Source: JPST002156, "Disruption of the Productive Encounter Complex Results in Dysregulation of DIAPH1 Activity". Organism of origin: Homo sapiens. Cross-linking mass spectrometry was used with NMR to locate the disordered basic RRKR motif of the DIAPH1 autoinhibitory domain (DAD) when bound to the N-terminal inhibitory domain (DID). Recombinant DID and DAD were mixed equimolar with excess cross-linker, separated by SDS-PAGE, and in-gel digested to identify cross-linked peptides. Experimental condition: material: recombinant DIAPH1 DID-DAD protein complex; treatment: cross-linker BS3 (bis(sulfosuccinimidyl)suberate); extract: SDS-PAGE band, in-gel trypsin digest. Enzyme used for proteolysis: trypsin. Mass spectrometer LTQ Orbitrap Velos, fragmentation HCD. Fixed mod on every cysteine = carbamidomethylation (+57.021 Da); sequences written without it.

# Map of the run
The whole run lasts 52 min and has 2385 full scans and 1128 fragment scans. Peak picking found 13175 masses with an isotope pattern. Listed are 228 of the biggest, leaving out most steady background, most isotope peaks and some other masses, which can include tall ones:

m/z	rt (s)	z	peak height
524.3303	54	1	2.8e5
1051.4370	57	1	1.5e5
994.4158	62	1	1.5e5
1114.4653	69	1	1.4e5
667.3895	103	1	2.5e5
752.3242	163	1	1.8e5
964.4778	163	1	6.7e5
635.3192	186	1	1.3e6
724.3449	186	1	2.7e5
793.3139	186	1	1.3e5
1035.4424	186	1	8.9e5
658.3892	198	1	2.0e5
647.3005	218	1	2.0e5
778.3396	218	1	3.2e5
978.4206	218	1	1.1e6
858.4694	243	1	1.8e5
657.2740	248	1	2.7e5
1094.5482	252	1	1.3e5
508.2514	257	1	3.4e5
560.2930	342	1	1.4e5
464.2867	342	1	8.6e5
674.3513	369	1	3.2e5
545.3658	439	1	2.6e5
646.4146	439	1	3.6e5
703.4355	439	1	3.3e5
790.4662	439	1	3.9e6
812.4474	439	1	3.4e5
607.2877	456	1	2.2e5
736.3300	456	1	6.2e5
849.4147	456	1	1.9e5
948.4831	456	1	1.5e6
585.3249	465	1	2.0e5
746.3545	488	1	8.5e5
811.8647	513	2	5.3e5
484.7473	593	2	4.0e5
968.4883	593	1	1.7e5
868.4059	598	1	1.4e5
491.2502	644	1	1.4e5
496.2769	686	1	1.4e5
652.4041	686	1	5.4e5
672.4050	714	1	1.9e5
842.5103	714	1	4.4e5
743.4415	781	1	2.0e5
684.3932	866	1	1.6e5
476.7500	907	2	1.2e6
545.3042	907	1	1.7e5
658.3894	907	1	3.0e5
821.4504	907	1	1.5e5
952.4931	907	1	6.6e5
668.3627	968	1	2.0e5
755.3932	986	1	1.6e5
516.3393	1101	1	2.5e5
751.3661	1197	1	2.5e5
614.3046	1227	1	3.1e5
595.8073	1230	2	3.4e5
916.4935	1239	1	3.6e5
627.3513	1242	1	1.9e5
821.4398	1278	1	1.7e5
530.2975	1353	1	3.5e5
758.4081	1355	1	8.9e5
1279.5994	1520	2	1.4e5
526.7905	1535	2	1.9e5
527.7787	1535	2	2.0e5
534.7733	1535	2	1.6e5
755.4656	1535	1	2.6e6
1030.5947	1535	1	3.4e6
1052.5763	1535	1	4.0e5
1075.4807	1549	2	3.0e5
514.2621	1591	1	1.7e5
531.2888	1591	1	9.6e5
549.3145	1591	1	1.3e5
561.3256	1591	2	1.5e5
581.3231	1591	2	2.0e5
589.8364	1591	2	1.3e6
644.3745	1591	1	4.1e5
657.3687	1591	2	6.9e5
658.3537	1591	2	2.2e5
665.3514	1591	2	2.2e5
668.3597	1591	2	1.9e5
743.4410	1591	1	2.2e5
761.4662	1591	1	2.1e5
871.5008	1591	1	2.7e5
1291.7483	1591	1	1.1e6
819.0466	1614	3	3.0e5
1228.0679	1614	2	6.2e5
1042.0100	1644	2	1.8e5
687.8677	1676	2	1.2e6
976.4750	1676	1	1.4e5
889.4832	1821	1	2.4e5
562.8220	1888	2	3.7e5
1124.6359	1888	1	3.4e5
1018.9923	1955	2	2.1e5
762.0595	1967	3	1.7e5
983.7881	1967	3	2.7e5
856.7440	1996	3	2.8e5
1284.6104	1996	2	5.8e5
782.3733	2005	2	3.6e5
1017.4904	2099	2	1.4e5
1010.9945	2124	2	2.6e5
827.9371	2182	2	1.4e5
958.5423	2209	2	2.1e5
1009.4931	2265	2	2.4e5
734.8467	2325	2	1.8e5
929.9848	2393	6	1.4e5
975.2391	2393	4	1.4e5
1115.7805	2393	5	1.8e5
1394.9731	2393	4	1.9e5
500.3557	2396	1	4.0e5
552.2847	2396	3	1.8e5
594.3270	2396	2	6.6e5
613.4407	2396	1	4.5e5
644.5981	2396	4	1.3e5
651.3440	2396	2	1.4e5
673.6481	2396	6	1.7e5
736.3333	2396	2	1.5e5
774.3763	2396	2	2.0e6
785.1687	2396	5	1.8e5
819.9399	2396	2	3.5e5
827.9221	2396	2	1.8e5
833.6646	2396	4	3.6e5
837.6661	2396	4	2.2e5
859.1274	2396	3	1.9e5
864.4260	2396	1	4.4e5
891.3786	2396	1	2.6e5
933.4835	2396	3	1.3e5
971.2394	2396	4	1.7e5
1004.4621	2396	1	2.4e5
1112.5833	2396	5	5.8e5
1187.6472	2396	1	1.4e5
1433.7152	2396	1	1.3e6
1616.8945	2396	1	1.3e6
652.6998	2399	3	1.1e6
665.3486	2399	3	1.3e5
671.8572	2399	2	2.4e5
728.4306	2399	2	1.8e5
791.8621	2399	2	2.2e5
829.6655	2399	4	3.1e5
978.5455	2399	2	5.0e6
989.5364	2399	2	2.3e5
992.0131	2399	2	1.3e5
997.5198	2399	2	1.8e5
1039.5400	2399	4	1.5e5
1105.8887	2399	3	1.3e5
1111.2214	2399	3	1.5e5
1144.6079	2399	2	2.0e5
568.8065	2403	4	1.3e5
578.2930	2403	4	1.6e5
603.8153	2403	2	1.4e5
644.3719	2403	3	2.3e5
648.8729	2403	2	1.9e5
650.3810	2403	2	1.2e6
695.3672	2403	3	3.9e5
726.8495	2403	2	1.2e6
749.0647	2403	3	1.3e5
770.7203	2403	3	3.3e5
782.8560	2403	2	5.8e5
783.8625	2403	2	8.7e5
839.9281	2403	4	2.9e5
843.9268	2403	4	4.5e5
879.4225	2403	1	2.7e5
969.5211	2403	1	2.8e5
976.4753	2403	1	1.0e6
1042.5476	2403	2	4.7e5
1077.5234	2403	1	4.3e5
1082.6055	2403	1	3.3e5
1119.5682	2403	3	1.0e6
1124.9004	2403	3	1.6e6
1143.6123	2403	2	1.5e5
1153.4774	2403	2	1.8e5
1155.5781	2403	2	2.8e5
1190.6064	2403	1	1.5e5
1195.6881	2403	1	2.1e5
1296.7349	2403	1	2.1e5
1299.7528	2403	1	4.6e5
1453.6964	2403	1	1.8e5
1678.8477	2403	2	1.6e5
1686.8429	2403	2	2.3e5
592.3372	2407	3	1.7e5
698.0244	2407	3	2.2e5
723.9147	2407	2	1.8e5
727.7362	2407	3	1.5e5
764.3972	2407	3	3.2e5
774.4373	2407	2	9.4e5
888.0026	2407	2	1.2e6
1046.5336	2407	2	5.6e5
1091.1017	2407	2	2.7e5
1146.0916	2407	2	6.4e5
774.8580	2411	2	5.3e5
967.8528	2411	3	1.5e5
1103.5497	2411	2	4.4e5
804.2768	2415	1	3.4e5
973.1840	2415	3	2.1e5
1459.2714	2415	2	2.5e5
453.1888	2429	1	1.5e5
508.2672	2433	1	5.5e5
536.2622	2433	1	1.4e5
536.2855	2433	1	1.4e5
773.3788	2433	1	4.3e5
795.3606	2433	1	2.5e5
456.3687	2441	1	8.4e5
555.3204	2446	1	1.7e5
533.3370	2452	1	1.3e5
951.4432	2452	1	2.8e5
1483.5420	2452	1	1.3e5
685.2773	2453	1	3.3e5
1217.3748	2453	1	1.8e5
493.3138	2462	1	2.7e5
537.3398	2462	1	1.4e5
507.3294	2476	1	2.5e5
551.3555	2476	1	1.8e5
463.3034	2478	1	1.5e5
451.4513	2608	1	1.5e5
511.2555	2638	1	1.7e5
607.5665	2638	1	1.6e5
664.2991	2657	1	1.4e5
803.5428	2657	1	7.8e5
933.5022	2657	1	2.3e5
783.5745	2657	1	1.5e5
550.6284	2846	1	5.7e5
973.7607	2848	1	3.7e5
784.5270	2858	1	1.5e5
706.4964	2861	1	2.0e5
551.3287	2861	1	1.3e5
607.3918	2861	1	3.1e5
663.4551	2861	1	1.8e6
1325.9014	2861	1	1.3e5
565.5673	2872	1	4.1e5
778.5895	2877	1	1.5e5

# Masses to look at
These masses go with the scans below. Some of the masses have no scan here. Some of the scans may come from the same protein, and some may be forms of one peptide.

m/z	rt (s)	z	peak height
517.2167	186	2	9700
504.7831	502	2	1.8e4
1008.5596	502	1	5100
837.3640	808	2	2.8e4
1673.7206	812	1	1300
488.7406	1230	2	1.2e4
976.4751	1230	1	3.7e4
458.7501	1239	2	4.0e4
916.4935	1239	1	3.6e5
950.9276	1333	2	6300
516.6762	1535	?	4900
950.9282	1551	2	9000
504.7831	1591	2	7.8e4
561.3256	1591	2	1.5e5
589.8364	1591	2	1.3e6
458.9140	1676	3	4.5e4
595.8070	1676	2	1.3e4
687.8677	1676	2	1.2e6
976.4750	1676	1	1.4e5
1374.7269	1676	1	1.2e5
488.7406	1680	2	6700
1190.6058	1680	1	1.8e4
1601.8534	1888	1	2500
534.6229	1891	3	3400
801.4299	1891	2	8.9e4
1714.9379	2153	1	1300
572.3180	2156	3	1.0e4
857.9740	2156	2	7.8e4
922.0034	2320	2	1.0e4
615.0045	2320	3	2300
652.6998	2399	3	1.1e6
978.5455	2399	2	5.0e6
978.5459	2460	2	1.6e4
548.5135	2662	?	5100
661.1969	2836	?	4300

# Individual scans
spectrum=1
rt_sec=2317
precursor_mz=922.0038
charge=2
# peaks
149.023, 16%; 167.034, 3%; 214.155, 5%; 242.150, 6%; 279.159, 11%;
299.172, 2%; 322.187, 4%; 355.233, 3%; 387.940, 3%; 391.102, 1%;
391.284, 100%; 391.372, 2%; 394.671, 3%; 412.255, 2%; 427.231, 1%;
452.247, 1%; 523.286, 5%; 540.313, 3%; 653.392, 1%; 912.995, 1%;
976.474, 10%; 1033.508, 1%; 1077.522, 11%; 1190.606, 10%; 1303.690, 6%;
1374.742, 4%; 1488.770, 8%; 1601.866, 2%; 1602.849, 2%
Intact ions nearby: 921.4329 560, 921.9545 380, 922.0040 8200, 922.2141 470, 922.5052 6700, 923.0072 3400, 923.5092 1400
Candidate peptides:
  QLINALITPAEELDFR, probability 99%
Peak identities: 214.155: a2; 242.150: b2; 299.172: int(INA); 322.187: y2; 355.233: b3; 412.255: int(LINA); 452.247: b4-17; 523.286: b5-17; 540.313: b5; 653.392: b6; 912.995: prec-18^2; 976.474: y8; 1077.522: y9; 1190.606: y10; 1303.690: y11; 1374.742: y12; 1488.770: y13; 1601.866: y14

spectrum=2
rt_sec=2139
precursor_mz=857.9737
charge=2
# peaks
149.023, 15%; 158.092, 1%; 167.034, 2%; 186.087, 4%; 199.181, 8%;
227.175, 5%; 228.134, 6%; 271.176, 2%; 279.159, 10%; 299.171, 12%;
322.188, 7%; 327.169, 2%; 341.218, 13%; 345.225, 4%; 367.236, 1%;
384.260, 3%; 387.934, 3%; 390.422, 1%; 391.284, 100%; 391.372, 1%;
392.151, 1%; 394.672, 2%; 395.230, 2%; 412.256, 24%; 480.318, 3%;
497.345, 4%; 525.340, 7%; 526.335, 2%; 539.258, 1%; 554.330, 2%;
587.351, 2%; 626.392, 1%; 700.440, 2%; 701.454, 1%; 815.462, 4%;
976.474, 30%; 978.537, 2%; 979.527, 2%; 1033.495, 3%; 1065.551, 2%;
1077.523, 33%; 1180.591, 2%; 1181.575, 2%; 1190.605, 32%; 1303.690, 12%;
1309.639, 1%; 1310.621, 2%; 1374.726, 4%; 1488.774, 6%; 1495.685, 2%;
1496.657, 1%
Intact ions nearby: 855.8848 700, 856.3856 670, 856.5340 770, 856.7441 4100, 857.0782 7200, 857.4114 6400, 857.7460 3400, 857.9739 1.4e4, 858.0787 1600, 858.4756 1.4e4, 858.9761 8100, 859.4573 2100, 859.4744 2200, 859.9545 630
Compared with scan 1, this peptide measures about 128.06 Da lighter. The peaks in common include that scan's y2, y8, y9, y10, y11, y12 and y13. Shifted by that mass: that scan's b3 to 227.175 (b2 here), b5 to 412.256 (b4 here), b6 to 525.340 (b5 here).
Candidate peptides:
  LINALITPAEELDFR, probability 99%
Peak identities: 158.092: y1-17; 186.087: int(NA); 199.181: a2; 227.175: b2; 228.134: int(IN); 299.171: int(INA); 322.188: y2; 341.218: b3; 384.260: a4; 395.230: b4-17; 412.256: b4; 497.345: a5; 525.340: b5; 976.474: y8; 1077.523: y9; 1190.605: y10; 1303.690: y11; 1374.726: y12; 1488.774: y13

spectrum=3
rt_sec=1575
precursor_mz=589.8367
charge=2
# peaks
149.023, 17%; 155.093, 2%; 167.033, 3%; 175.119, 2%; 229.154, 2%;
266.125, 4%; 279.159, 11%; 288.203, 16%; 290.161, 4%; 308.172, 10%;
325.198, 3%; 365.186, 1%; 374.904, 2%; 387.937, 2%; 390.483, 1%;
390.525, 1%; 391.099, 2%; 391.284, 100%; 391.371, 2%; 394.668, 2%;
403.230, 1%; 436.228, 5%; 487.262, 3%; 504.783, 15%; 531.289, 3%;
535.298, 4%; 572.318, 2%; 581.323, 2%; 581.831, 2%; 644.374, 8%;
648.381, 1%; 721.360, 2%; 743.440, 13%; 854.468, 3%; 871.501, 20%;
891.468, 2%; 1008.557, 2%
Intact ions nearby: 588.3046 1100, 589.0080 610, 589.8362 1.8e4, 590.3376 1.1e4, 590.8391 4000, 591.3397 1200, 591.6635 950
Candidate peptides:
  GLHQVLQDLR, probability 99%
Peak identities: 175.119: y1; 266.125: int(HQ); 288.203: y2; 290.161: b3-18; 308.172: b3; 403.230: y3; 436.228: b4; 504.783: y8^2; 531.289: y4; 535.298: b5; 581.323: prec-17^2; 644.374: y5; 648.381: b6; 743.440: y6; 854.468: y7-17; 871.501: y7; 891.468: b8; 1008.557: y8

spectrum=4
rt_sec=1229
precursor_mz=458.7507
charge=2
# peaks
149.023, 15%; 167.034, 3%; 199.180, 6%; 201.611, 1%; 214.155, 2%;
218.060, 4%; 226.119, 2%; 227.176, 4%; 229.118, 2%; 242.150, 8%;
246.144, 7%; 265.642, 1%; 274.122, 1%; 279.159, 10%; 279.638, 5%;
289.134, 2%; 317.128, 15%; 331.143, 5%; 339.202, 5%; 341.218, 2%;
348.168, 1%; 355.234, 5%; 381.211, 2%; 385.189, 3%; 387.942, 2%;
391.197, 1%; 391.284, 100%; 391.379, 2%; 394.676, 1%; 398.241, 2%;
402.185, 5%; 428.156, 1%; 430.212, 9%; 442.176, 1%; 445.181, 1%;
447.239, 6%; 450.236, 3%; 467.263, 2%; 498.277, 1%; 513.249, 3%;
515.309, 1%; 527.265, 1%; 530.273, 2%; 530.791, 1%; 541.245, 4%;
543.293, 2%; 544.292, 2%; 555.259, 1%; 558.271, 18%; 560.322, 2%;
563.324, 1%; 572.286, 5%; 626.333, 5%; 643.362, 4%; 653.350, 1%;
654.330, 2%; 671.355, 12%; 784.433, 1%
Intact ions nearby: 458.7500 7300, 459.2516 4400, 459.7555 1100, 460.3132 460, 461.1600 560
Candidate peptides:
  VGCLQLIN, probability 98%
Peak identities: 229.118: y2-17; 246.144: y2; 289.134: a3; 317.128: b3; 331.143: int(GCL); 341.218: y3-18; 355.234: int(LQL); 430.212: b4; 450.236: prec-17^2; 530.273: a5; 541.245: b5-17; 558.271: b5; 643.362: a6; 653.350: b6-18; 654.330: b6-17; 671.355: b6; 784.433: b7

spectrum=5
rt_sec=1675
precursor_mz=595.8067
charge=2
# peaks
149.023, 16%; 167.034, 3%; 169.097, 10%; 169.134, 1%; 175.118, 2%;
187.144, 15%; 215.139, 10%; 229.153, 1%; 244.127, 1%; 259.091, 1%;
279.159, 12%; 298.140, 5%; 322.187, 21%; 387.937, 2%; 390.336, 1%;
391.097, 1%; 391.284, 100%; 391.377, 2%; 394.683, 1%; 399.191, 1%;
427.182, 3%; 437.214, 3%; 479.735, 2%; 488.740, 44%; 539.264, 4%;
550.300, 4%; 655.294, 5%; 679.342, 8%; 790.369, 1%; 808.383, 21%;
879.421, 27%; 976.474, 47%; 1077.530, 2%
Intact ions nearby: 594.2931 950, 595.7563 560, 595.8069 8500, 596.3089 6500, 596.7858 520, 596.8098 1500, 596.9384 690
Compared with scan 2, this peptide measures about 524.33 Da lighter. Shared peaks include that scan's y2, y8 and y9.
Candidate peptides:
  ITPAEELDFR, probability 99%
Peak identities: 169.097: int(PA); 175.118: y1; 187.144: a2; 215.139: b2; 259.091: int(EE); 298.140: int(PAE); 322.187: y2; 427.182: int(PAEE); 437.214: y3; 479.735: y8-18^2; 488.740: y8^2; 539.264: y9^2; 550.300: y4; 655.294: int(PAEELD); 679.342: y5; 790.369: y6-18; 808.383: y6; 879.421: y7; 976.474: y8; 1077.530: y9

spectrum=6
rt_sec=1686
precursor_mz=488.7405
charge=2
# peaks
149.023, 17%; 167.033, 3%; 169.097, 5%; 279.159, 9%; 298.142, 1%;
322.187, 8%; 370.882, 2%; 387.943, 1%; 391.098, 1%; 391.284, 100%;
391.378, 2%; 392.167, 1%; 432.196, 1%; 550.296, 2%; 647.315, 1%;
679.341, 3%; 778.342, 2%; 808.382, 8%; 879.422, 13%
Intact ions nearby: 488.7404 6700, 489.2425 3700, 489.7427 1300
Compared with scan 5, this peptide measures about 214.13 Da lighter. Shared peaks include that scan's y2, y4, y5, y6 and y7.
Candidate peptides:
  PAEELDFR, probability 99%
Peak identities: 169.097: b2; 298.142: b3; 322.187: y2; 550.296: y4; 679.341: y5; 808.382: y6; 879.422: y7

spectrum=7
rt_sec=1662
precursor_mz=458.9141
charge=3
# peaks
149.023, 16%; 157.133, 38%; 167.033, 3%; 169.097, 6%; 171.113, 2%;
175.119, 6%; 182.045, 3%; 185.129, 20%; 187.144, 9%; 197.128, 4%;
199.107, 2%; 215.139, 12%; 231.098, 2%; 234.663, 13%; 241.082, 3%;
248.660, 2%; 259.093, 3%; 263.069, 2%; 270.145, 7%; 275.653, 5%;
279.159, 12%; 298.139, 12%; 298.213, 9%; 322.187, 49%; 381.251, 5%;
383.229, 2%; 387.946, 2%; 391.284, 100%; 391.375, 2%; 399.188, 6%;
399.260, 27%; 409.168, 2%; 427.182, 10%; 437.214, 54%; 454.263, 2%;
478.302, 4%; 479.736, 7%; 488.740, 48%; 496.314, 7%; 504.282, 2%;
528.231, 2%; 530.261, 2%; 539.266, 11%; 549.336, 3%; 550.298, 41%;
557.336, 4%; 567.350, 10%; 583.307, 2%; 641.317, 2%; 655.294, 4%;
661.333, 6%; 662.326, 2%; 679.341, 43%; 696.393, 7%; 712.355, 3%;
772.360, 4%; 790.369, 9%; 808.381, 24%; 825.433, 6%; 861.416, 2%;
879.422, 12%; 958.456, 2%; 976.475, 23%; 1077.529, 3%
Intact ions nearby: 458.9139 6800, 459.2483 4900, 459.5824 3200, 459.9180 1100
Against scan 5, this peptide measures about 184.12 Da heavier. The two peak together, so the shorter may have broken off the longer in the ion source. Recurring here: scan 5's y4, y5, y6, y7, y8, y8^2, y9 and y9^2. Moved by the same mass: that scan's b2 to 399.260 (b4 here).
Candidate peptides:
  ALITPAEELDFR, probability 99%
Peak identities: 157.133: a2; 169.097: int(PA); 171.113: int(TP-28); 175.119: y1; 185.129: b2; 187.144: int(IT-28); 197.128: int(IT-18); 199.107: int(TP); 215.139: int(IT); 231.098: int(EE-28); 241.082: int(EE-18); 259.093: int(EE); 270.145: int(TPA); 275.653: y4^2; 298.139: int(PAE); 298.213: b3; 322.187: y2; 381.251: b4-18; 383.229: int(ITPA); 399.188: int(TPAE); 399.260: b4; 427.182: int(PAEE); 437.214: y3; 478.302: b5-18; 479.736: y8-18^2; 488.740: y8^2; 496.314: b5; 530.261: y9-18^2; 539.266: y9^2; 549.336: b6-18; 550.298: y4; 567.350: b6; 655.294: int(PAEELD); 661.333: y5-18; 679.341: y5; 696.393: b7; 790.369: y6-18; 808.381: y6; 825.433: b8; 861.416: y7-18; 879.422: y7; 958.456: y8-18; 976.475: y8; 1077.529: y9

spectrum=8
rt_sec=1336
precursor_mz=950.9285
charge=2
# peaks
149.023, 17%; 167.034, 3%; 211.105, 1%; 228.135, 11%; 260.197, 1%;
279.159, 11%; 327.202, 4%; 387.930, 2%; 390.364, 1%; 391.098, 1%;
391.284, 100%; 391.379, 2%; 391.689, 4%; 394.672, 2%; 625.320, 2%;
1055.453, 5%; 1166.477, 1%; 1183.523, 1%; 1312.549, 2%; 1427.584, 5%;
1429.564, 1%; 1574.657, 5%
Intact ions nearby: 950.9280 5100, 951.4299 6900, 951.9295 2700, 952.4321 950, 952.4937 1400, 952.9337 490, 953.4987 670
Candidate peptides:
  LNVFDEQGEEDSYDLK, probability 99%
Peak identities: 211.105: b2-17; 228.135: b2; 260.197: y2; 327.202: b3; 625.320: y5; 1055.453: y9; 1166.477: y10-17; 1183.523: y10; 1312.549: y11; 1427.584: y12; 1574.657: y13

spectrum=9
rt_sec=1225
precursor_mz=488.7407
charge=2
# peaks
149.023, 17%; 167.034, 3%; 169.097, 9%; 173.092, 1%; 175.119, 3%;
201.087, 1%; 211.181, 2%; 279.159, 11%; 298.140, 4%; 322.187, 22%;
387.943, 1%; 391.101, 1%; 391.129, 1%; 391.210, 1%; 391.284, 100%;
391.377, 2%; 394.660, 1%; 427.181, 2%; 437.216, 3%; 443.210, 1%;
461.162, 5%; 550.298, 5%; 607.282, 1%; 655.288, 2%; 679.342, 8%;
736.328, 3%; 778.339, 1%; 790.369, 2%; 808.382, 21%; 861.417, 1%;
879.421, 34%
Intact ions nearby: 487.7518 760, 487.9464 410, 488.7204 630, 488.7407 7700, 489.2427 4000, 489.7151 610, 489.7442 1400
Same precursor as scan 6, but 8 min earlier. Shared peaks include that scan's b2, b3, y2, y4, y5, y6 and y7.
Candidate peptides:
  PAEELDFR, probability 99%
Peak identities: 169.097: b2; 173.092: int(AE-28); 175.119: y1; 201.087: int(AE); 298.140: b3; 322.187: y2; 427.181: b4; 437.216: y3; 550.298: y4; 655.288: b6; 679.342: y5; 790.369: y6-18; 808.382: y6; 861.417: y7-18; 879.421: y7

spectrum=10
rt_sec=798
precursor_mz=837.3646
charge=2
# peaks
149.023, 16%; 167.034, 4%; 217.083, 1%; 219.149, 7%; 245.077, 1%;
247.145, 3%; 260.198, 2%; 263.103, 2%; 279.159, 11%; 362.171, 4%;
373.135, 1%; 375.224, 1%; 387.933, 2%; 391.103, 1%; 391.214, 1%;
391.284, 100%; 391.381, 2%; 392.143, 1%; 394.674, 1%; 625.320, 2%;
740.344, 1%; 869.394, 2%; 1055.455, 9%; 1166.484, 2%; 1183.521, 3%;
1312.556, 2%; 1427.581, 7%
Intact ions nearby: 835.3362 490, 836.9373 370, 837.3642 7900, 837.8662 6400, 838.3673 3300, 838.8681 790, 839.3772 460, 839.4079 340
Compared with scan 8, the neutral mass is about 227.13 Da lighter. The peaks in common include scan 8's y2, y5, y9, y10, y11 and y12.
Candidate peptides:
  VFDEQGEEDSYDLK, probability 99%
Peak identities: 219.149: a2; 247.145: b2; 260.198: y2; 362.171: b3; 373.135: int(DEQ); 375.224: y3; 392.143: int(FDE); 625.320: y5; 740.344: y6; 869.394: y7; 1055.455: y9; 1166.484: y10-17; 1183.521: y10; 1312.556: y11; 1427.581: y12

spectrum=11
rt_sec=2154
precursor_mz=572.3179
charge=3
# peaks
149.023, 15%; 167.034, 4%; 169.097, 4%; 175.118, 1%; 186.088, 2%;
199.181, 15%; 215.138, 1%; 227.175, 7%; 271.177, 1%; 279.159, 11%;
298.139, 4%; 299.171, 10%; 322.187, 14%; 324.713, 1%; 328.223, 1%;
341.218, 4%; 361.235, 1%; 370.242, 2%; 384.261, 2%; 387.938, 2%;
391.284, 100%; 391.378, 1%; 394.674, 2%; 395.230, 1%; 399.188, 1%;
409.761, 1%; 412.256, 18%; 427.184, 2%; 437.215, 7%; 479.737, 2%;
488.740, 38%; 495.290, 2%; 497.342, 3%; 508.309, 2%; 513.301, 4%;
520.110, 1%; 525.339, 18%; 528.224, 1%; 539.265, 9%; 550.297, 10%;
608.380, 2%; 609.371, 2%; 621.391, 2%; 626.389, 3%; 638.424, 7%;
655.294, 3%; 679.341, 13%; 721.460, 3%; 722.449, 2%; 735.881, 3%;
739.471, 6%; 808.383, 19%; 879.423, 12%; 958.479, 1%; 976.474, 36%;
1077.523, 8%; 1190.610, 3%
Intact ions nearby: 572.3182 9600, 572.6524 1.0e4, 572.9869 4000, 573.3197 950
The same neutral mass as scan 2, at another charge and at about the same time. Shared peaks include scan 2's b2, b3, b4, b5, y2, y8, y9 and y10.
Candidate peptides:
  LINALITPAEELDFR, probability 99%
Peak identities: 169.097: int(PA); 175.118: y1; 186.088: int(NA); 199.181: a2; 215.138: int(IT); 227.175: b2; 298.139: int(PAE); 299.171: int(INA); 322.187: y2; 328.223: int(LIT); 341.218: b3; 384.261: a4; 395.230: b4-17; 399.188: int(TPAE); 412.256: b4; 427.184: int(PAEE); 437.215: y3; 479.737: y8-18^2; 488.740: y8^2; 497.342: a5; 508.309: b5-17; 525.339: b5; 539.265: y9^2; 550.297: y4; 621.391: b6-17; 638.424: b6; 655.294: int(PAEELD); 679.341: y5; 721.460: b7-18; 722.449: b7-17; 735.881: y13-18^2; 739.471: b7; 808.383: y6; 879.423: y7; 976.474: y8; 1077.523: y9; 1190.610: y10

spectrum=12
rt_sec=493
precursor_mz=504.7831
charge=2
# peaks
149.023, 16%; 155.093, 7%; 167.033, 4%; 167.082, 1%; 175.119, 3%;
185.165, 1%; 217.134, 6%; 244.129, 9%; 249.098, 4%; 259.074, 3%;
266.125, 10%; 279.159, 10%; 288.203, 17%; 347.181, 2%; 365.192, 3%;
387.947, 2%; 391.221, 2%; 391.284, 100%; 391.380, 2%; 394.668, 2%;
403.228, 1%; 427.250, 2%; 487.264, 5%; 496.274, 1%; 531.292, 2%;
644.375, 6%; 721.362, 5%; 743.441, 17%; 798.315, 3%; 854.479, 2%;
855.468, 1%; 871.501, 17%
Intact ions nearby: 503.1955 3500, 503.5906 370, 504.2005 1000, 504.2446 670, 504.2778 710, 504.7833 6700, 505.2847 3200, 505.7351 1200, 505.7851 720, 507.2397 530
Against scan 3, this peptide measures about 170.11 Da lighter. Recurring here: scan 3's y1, y2, y3, y4, y5, y6 and y7. Shifted by that mass: that scan's b4 to 266.125 (b2 here), b5 to 365.192 (b3 here), b8 to 721.362 (b6 here).
Candidate peptides:
  HQVLQDLR, probability 99%
Peak identities: 175.119: y1; 249.098: b2-17; 266.125: b2; 288.203: y2; 347.181: b3-18; 365.192: b3; 403.228: y3; 427.250: y7-18^2; 496.274: prec-17^2; 531.292: y4; 644.375: y5; 721.362: b6; 743.441: y6; 854.479: y7-17; 871.501: y7

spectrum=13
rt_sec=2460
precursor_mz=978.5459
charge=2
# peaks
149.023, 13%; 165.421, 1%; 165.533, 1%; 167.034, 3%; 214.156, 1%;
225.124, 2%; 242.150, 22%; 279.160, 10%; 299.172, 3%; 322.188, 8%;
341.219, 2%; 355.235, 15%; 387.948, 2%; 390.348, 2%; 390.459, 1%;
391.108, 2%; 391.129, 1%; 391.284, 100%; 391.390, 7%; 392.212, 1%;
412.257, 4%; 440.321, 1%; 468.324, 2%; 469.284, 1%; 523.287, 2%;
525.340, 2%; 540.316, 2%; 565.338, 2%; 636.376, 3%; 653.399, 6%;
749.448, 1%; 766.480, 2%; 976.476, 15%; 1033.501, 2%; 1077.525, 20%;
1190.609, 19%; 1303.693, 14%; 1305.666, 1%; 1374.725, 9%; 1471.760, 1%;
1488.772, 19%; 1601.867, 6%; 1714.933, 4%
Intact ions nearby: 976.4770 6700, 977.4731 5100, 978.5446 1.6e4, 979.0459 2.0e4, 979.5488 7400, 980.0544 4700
Relative to scan 1, this peptide measures about 113.08 Da heavier. Recurring here: scan 1's y2, y8, y9, y10, y11, y12, y13 and y14. Moved by the same mass: that scan's b2 to 355.235 (b3 here), b3 to 468.324 (b4 here), b5 to 653.399 (b6 here), b6 to 766.480 (b7 here).
Candidate peptides:
  LQLINALITPAEELDFR, probability 99%
Peak identities: 214.156: a2; 225.124: b2-17; 242.150: b2; 299.172: int(INA); 322.188: y2; 341.219: int(LIN); 355.235: b3; 412.257: int(LINA); 440.321: a4; 468.324: b4; 565.338: b5-17; 636.376: b6-17; 653.399: b6; 766.480: b7; 976.476: y8; 1077.525: y9; 1190.609: y10; 1303.693: y11; 1374.725: y12; 1488.772: y13; 1601.867: y14; 1714.933: y15

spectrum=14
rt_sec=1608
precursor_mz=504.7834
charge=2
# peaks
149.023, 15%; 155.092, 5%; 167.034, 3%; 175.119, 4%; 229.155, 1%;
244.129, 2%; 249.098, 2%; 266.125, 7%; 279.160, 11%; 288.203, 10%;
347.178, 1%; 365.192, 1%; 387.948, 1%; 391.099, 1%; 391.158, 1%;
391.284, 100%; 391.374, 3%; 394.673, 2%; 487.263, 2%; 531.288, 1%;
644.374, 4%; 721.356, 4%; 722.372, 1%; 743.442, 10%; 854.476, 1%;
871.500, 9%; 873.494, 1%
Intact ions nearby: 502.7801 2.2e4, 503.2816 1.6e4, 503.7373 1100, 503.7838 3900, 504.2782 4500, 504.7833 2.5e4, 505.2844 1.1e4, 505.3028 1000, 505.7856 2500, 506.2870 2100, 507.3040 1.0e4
The same precursor as scan 12, but 19 min later. The peaks in common include that scan's b3, b6, y1, y2, y4, y5, y6 and y7.
Candidate peptides:
  HQVLQDLR, probability 99%
Peak identities: 175.119: y1; 249.098: b2-17; 266.125: b2; 288.203: y2; 365.192: b3; 531.288: y4; 644.374: y5; 721.356: b6; 743.442: y6; 854.476: y7-17; 871.500: y7

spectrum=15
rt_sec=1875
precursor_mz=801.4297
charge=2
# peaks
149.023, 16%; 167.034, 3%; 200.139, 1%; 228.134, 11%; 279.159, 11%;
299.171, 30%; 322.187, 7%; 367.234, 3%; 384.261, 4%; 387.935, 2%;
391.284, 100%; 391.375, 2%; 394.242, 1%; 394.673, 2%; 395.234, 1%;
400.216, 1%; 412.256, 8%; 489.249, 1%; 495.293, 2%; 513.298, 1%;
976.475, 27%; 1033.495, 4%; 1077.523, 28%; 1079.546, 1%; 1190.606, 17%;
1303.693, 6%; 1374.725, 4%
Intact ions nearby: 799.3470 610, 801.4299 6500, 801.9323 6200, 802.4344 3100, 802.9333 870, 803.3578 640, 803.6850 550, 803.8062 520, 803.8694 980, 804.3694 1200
Compared with scan 11, this peptide measures about 113.09 Da lighter. The peaks in common include scan 11's y2, y8, y9 and y10. Moved by the same mass: scan 11's b3 to 228.134 (b2 here), b4 to 299.171 (b3 here), b5 to 412.256 (b4 here).
Candidate peptides:
  INALITPAEELDFR, probability 90%
Peak identities: 200.139: a2; 228.134: b2; 299.171: b3; 322.187: y2; 384.261: a4; 394.242: b4-18; 395.234: b4-17; 412.256: b4; 976.475: y8; 1077.523: y9; 1190.606: y10; 1303.693: y11; 1374.725: y12

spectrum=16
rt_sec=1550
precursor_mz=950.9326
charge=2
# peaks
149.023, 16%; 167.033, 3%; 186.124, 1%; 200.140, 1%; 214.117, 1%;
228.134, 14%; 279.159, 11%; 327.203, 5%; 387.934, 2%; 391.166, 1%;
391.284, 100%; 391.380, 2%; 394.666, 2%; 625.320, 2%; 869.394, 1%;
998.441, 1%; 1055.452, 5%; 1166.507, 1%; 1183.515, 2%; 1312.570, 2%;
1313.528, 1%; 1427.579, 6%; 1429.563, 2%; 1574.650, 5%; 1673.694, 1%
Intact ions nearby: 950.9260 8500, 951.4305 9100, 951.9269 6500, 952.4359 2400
The same precursor as scan 8, but 4 min later. Recurring here: that scan's b2, b3, y5, y9, y10, y11, y12 and y13.
Candidate peptides:
  LNVFDEQGEEDSYDLK, probability 90%
Peak identities: 200.140: a2; 228.134: b2; 327.203: b3; 625.320: y5; 869.394: y7; 998.441: y8; 1055.452: y9; 1183.515: y10; 1312.570: y11; 1427.579: y12; 1574.650: y13

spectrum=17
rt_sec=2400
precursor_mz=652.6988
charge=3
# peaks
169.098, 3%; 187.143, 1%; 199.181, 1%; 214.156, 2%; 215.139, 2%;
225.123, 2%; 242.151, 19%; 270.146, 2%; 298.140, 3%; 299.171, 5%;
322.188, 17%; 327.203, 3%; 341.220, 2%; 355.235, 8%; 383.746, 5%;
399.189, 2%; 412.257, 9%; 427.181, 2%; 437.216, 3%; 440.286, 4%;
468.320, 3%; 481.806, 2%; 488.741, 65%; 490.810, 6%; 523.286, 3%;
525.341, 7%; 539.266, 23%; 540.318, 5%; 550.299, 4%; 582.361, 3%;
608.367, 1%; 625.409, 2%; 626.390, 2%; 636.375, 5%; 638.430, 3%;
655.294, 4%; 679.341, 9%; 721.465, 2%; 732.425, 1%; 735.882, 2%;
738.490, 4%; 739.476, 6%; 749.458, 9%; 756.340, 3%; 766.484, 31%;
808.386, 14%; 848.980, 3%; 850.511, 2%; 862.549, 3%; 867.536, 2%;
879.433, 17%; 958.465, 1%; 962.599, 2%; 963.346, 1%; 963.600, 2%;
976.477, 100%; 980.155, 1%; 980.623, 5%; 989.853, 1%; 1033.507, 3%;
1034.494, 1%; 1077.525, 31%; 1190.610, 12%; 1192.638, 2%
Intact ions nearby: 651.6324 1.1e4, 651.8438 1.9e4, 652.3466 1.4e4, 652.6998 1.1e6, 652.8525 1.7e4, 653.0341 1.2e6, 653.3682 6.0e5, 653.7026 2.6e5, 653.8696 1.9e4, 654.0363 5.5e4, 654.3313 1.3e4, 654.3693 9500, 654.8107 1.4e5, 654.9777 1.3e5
Same neutral mass as scan 13, in a different charge state. Shared peaks include scan 13's b2, b3, b4, b7, y2, y8, y9 and y10.
Candidate peptides:
  LQLINALITPAEELDFR, probability 99%
Peak identities: 169.098: int(PA); 187.143: int(IT-28); 214.156: a2; 215.139: int(IT); 225.123: b2-17; 242.151: b2; 270.146: int(TPA); 298.140: int(PAE); 299.171: int(INA); 322.188: y2; 341.220: int(LIN); 355.235: b3; 399.189: int(TPAE); 412.257: int(LINA); 427.181: int(PAEE); 437.216: y3; 468.320: b4; 488.741: y8^2; 539.266: y9^2; 550.299: y4; 582.361: b5; 636.375: b6-17; 655.294: int(PAEELD); 679.341: y5; 735.882: y13-18^2; 738.490: a7; 749.458: b7-17; 766.484: b7; 808.386: y6; 862.549: b8-17; 958.465: y8-18; 962.599: b9-18; 963.600: b9-18 iso1; 976.477: y8; 980.623: b9; 1077.525: y9; 1190.610: y10

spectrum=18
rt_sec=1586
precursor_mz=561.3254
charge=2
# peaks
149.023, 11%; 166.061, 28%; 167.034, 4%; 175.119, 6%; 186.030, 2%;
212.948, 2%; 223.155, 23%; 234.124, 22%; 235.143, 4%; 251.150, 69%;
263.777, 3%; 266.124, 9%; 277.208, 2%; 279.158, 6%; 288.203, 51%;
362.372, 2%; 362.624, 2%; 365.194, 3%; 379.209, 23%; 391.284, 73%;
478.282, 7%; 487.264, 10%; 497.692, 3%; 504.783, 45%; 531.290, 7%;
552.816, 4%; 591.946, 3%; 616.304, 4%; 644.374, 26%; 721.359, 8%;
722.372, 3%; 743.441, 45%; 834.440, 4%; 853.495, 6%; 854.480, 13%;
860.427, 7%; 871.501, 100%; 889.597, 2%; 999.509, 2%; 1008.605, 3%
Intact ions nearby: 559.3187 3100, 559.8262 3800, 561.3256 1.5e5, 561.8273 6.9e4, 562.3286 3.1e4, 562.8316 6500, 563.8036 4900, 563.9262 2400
Relative to scan 3, the neutral mass is about 57.02 Da lighter. The two peak together, so the shorter may have broken off the longer in the ion source. Shared peaks include scan 3's y1, y2, y4, y5, y6, y7 and y8^2. Moved by the same mass: that scan's b3 to 251.150 (b2 here), b4 to 379.209 (b3 here), b5 to 478.282 (b4 here), b8 to 834.440 (b7 here).
Candidate peptides:
  LHQVLQDLR, probability 99%
Peak identities: 175.119: y1; 223.155: a2; 251.150: b2; 266.124: int(HQ); 288.203: y2; 365.194: int(HQV); 379.209: b3; 478.282: b4; 504.783: y8^2; 531.290: y4; 552.816: prec-17^2; 644.374: y5; 743.441: y6; 834.440: b7; 853.495: y7-18; 854.480: y7-17; 871.501: y7

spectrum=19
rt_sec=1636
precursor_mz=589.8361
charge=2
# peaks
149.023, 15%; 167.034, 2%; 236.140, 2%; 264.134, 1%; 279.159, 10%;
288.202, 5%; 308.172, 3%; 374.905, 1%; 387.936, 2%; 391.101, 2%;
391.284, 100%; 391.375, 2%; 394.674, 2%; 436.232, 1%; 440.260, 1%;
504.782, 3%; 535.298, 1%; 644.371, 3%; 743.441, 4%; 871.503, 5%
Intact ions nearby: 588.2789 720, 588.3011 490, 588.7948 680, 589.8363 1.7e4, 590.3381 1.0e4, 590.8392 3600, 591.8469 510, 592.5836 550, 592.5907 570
The same precursor as scan 3. Recurring here: scan 3's b3, b4, b5, y2, y5, y6, y7 and y8^2.
Candidate peptides:
  GLHQVLQDLR, probability 99%
Peak identities: 288.202: y2; 308.172: b3; 436.232: b4; 504.782: y8^2; 535.298: b5; 644.371: y5; 743.441: y6; 871.503: y7

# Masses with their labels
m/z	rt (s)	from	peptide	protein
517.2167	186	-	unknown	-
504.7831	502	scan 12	HQVLQDLR	DIAPH1
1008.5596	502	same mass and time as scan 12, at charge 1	HQVLQDLR	DIAPH1
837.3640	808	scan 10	VFDEQGEEDSYDLK	DIAPH1
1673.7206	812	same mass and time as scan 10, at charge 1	VFDEQGEEDSYDLK	DIAPH1
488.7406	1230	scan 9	PAEELDFR	DIAPH1
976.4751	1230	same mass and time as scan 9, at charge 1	PAEELDFR	DIAPH1
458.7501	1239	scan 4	VGCLQLIN	DIAPH1
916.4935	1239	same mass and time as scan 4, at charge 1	VGCLQLIN	DIAPH1
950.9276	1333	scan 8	LNVFDEQGEEDSYDLK	DIAPH1
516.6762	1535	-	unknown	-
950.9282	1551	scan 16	LNVFDEQGEEDSYDLK	DIAPH1
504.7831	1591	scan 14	HQVLQDLR	DIAPH1
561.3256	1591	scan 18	LHQVLQDLR	DIAPH1
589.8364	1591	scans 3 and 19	GLHQVLQDLR	DIAPH1
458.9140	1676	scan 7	ALITPAEELDFR	DIAPH1
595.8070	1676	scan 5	ITPAEELDFR	DIAPH1
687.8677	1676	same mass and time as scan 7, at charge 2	ALITPAEELDFR	DIAPH1
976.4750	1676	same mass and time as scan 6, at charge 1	PAEELDFR	DIAPH1
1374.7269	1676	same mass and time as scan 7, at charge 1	ALITPAEELDFR	DIAPH1
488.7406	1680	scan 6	PAEELDFR	DIAPH1
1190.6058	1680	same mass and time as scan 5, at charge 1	ITPAEELDFR	DIAPH1
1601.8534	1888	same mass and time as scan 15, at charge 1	INALITPAEELDFR	DIAPH1
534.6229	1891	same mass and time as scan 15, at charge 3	INALITPAEELDFR	DIAPH1
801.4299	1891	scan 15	INALITPAEELDFR	DIAPH1
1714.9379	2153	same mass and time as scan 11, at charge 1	LINALITPAEELDFR	DIAPH1
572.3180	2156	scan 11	LINALITPAEELDFR	DIAPH1
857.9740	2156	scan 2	LINALITPAEELDFR	DIAPH1
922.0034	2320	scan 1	QLINALITPAEELDFR	DIAPH1
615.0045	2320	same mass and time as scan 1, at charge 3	QLINALITPAEELDFR	DIAPH1
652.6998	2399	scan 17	LQLINALITPAEELDFR	DIAPH1
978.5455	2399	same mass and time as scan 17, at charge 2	LQLINALITPAEELDFR	DIAPH1
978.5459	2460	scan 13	LQLINALITPAEELDFR	DIAPH1
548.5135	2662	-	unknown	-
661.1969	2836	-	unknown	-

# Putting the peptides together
- Scans 1, 2, 3, 4, 5, 6, 7, 8, 9, 10, 11, 12, 13, 14, 15, 16, 17, 18 and 19: 13 peptides of Protein diaphanous homolog 1 (DIAPH1, O60610). These scans cover residues 312-331, 342-351 and 362-377 of its 1272 residues.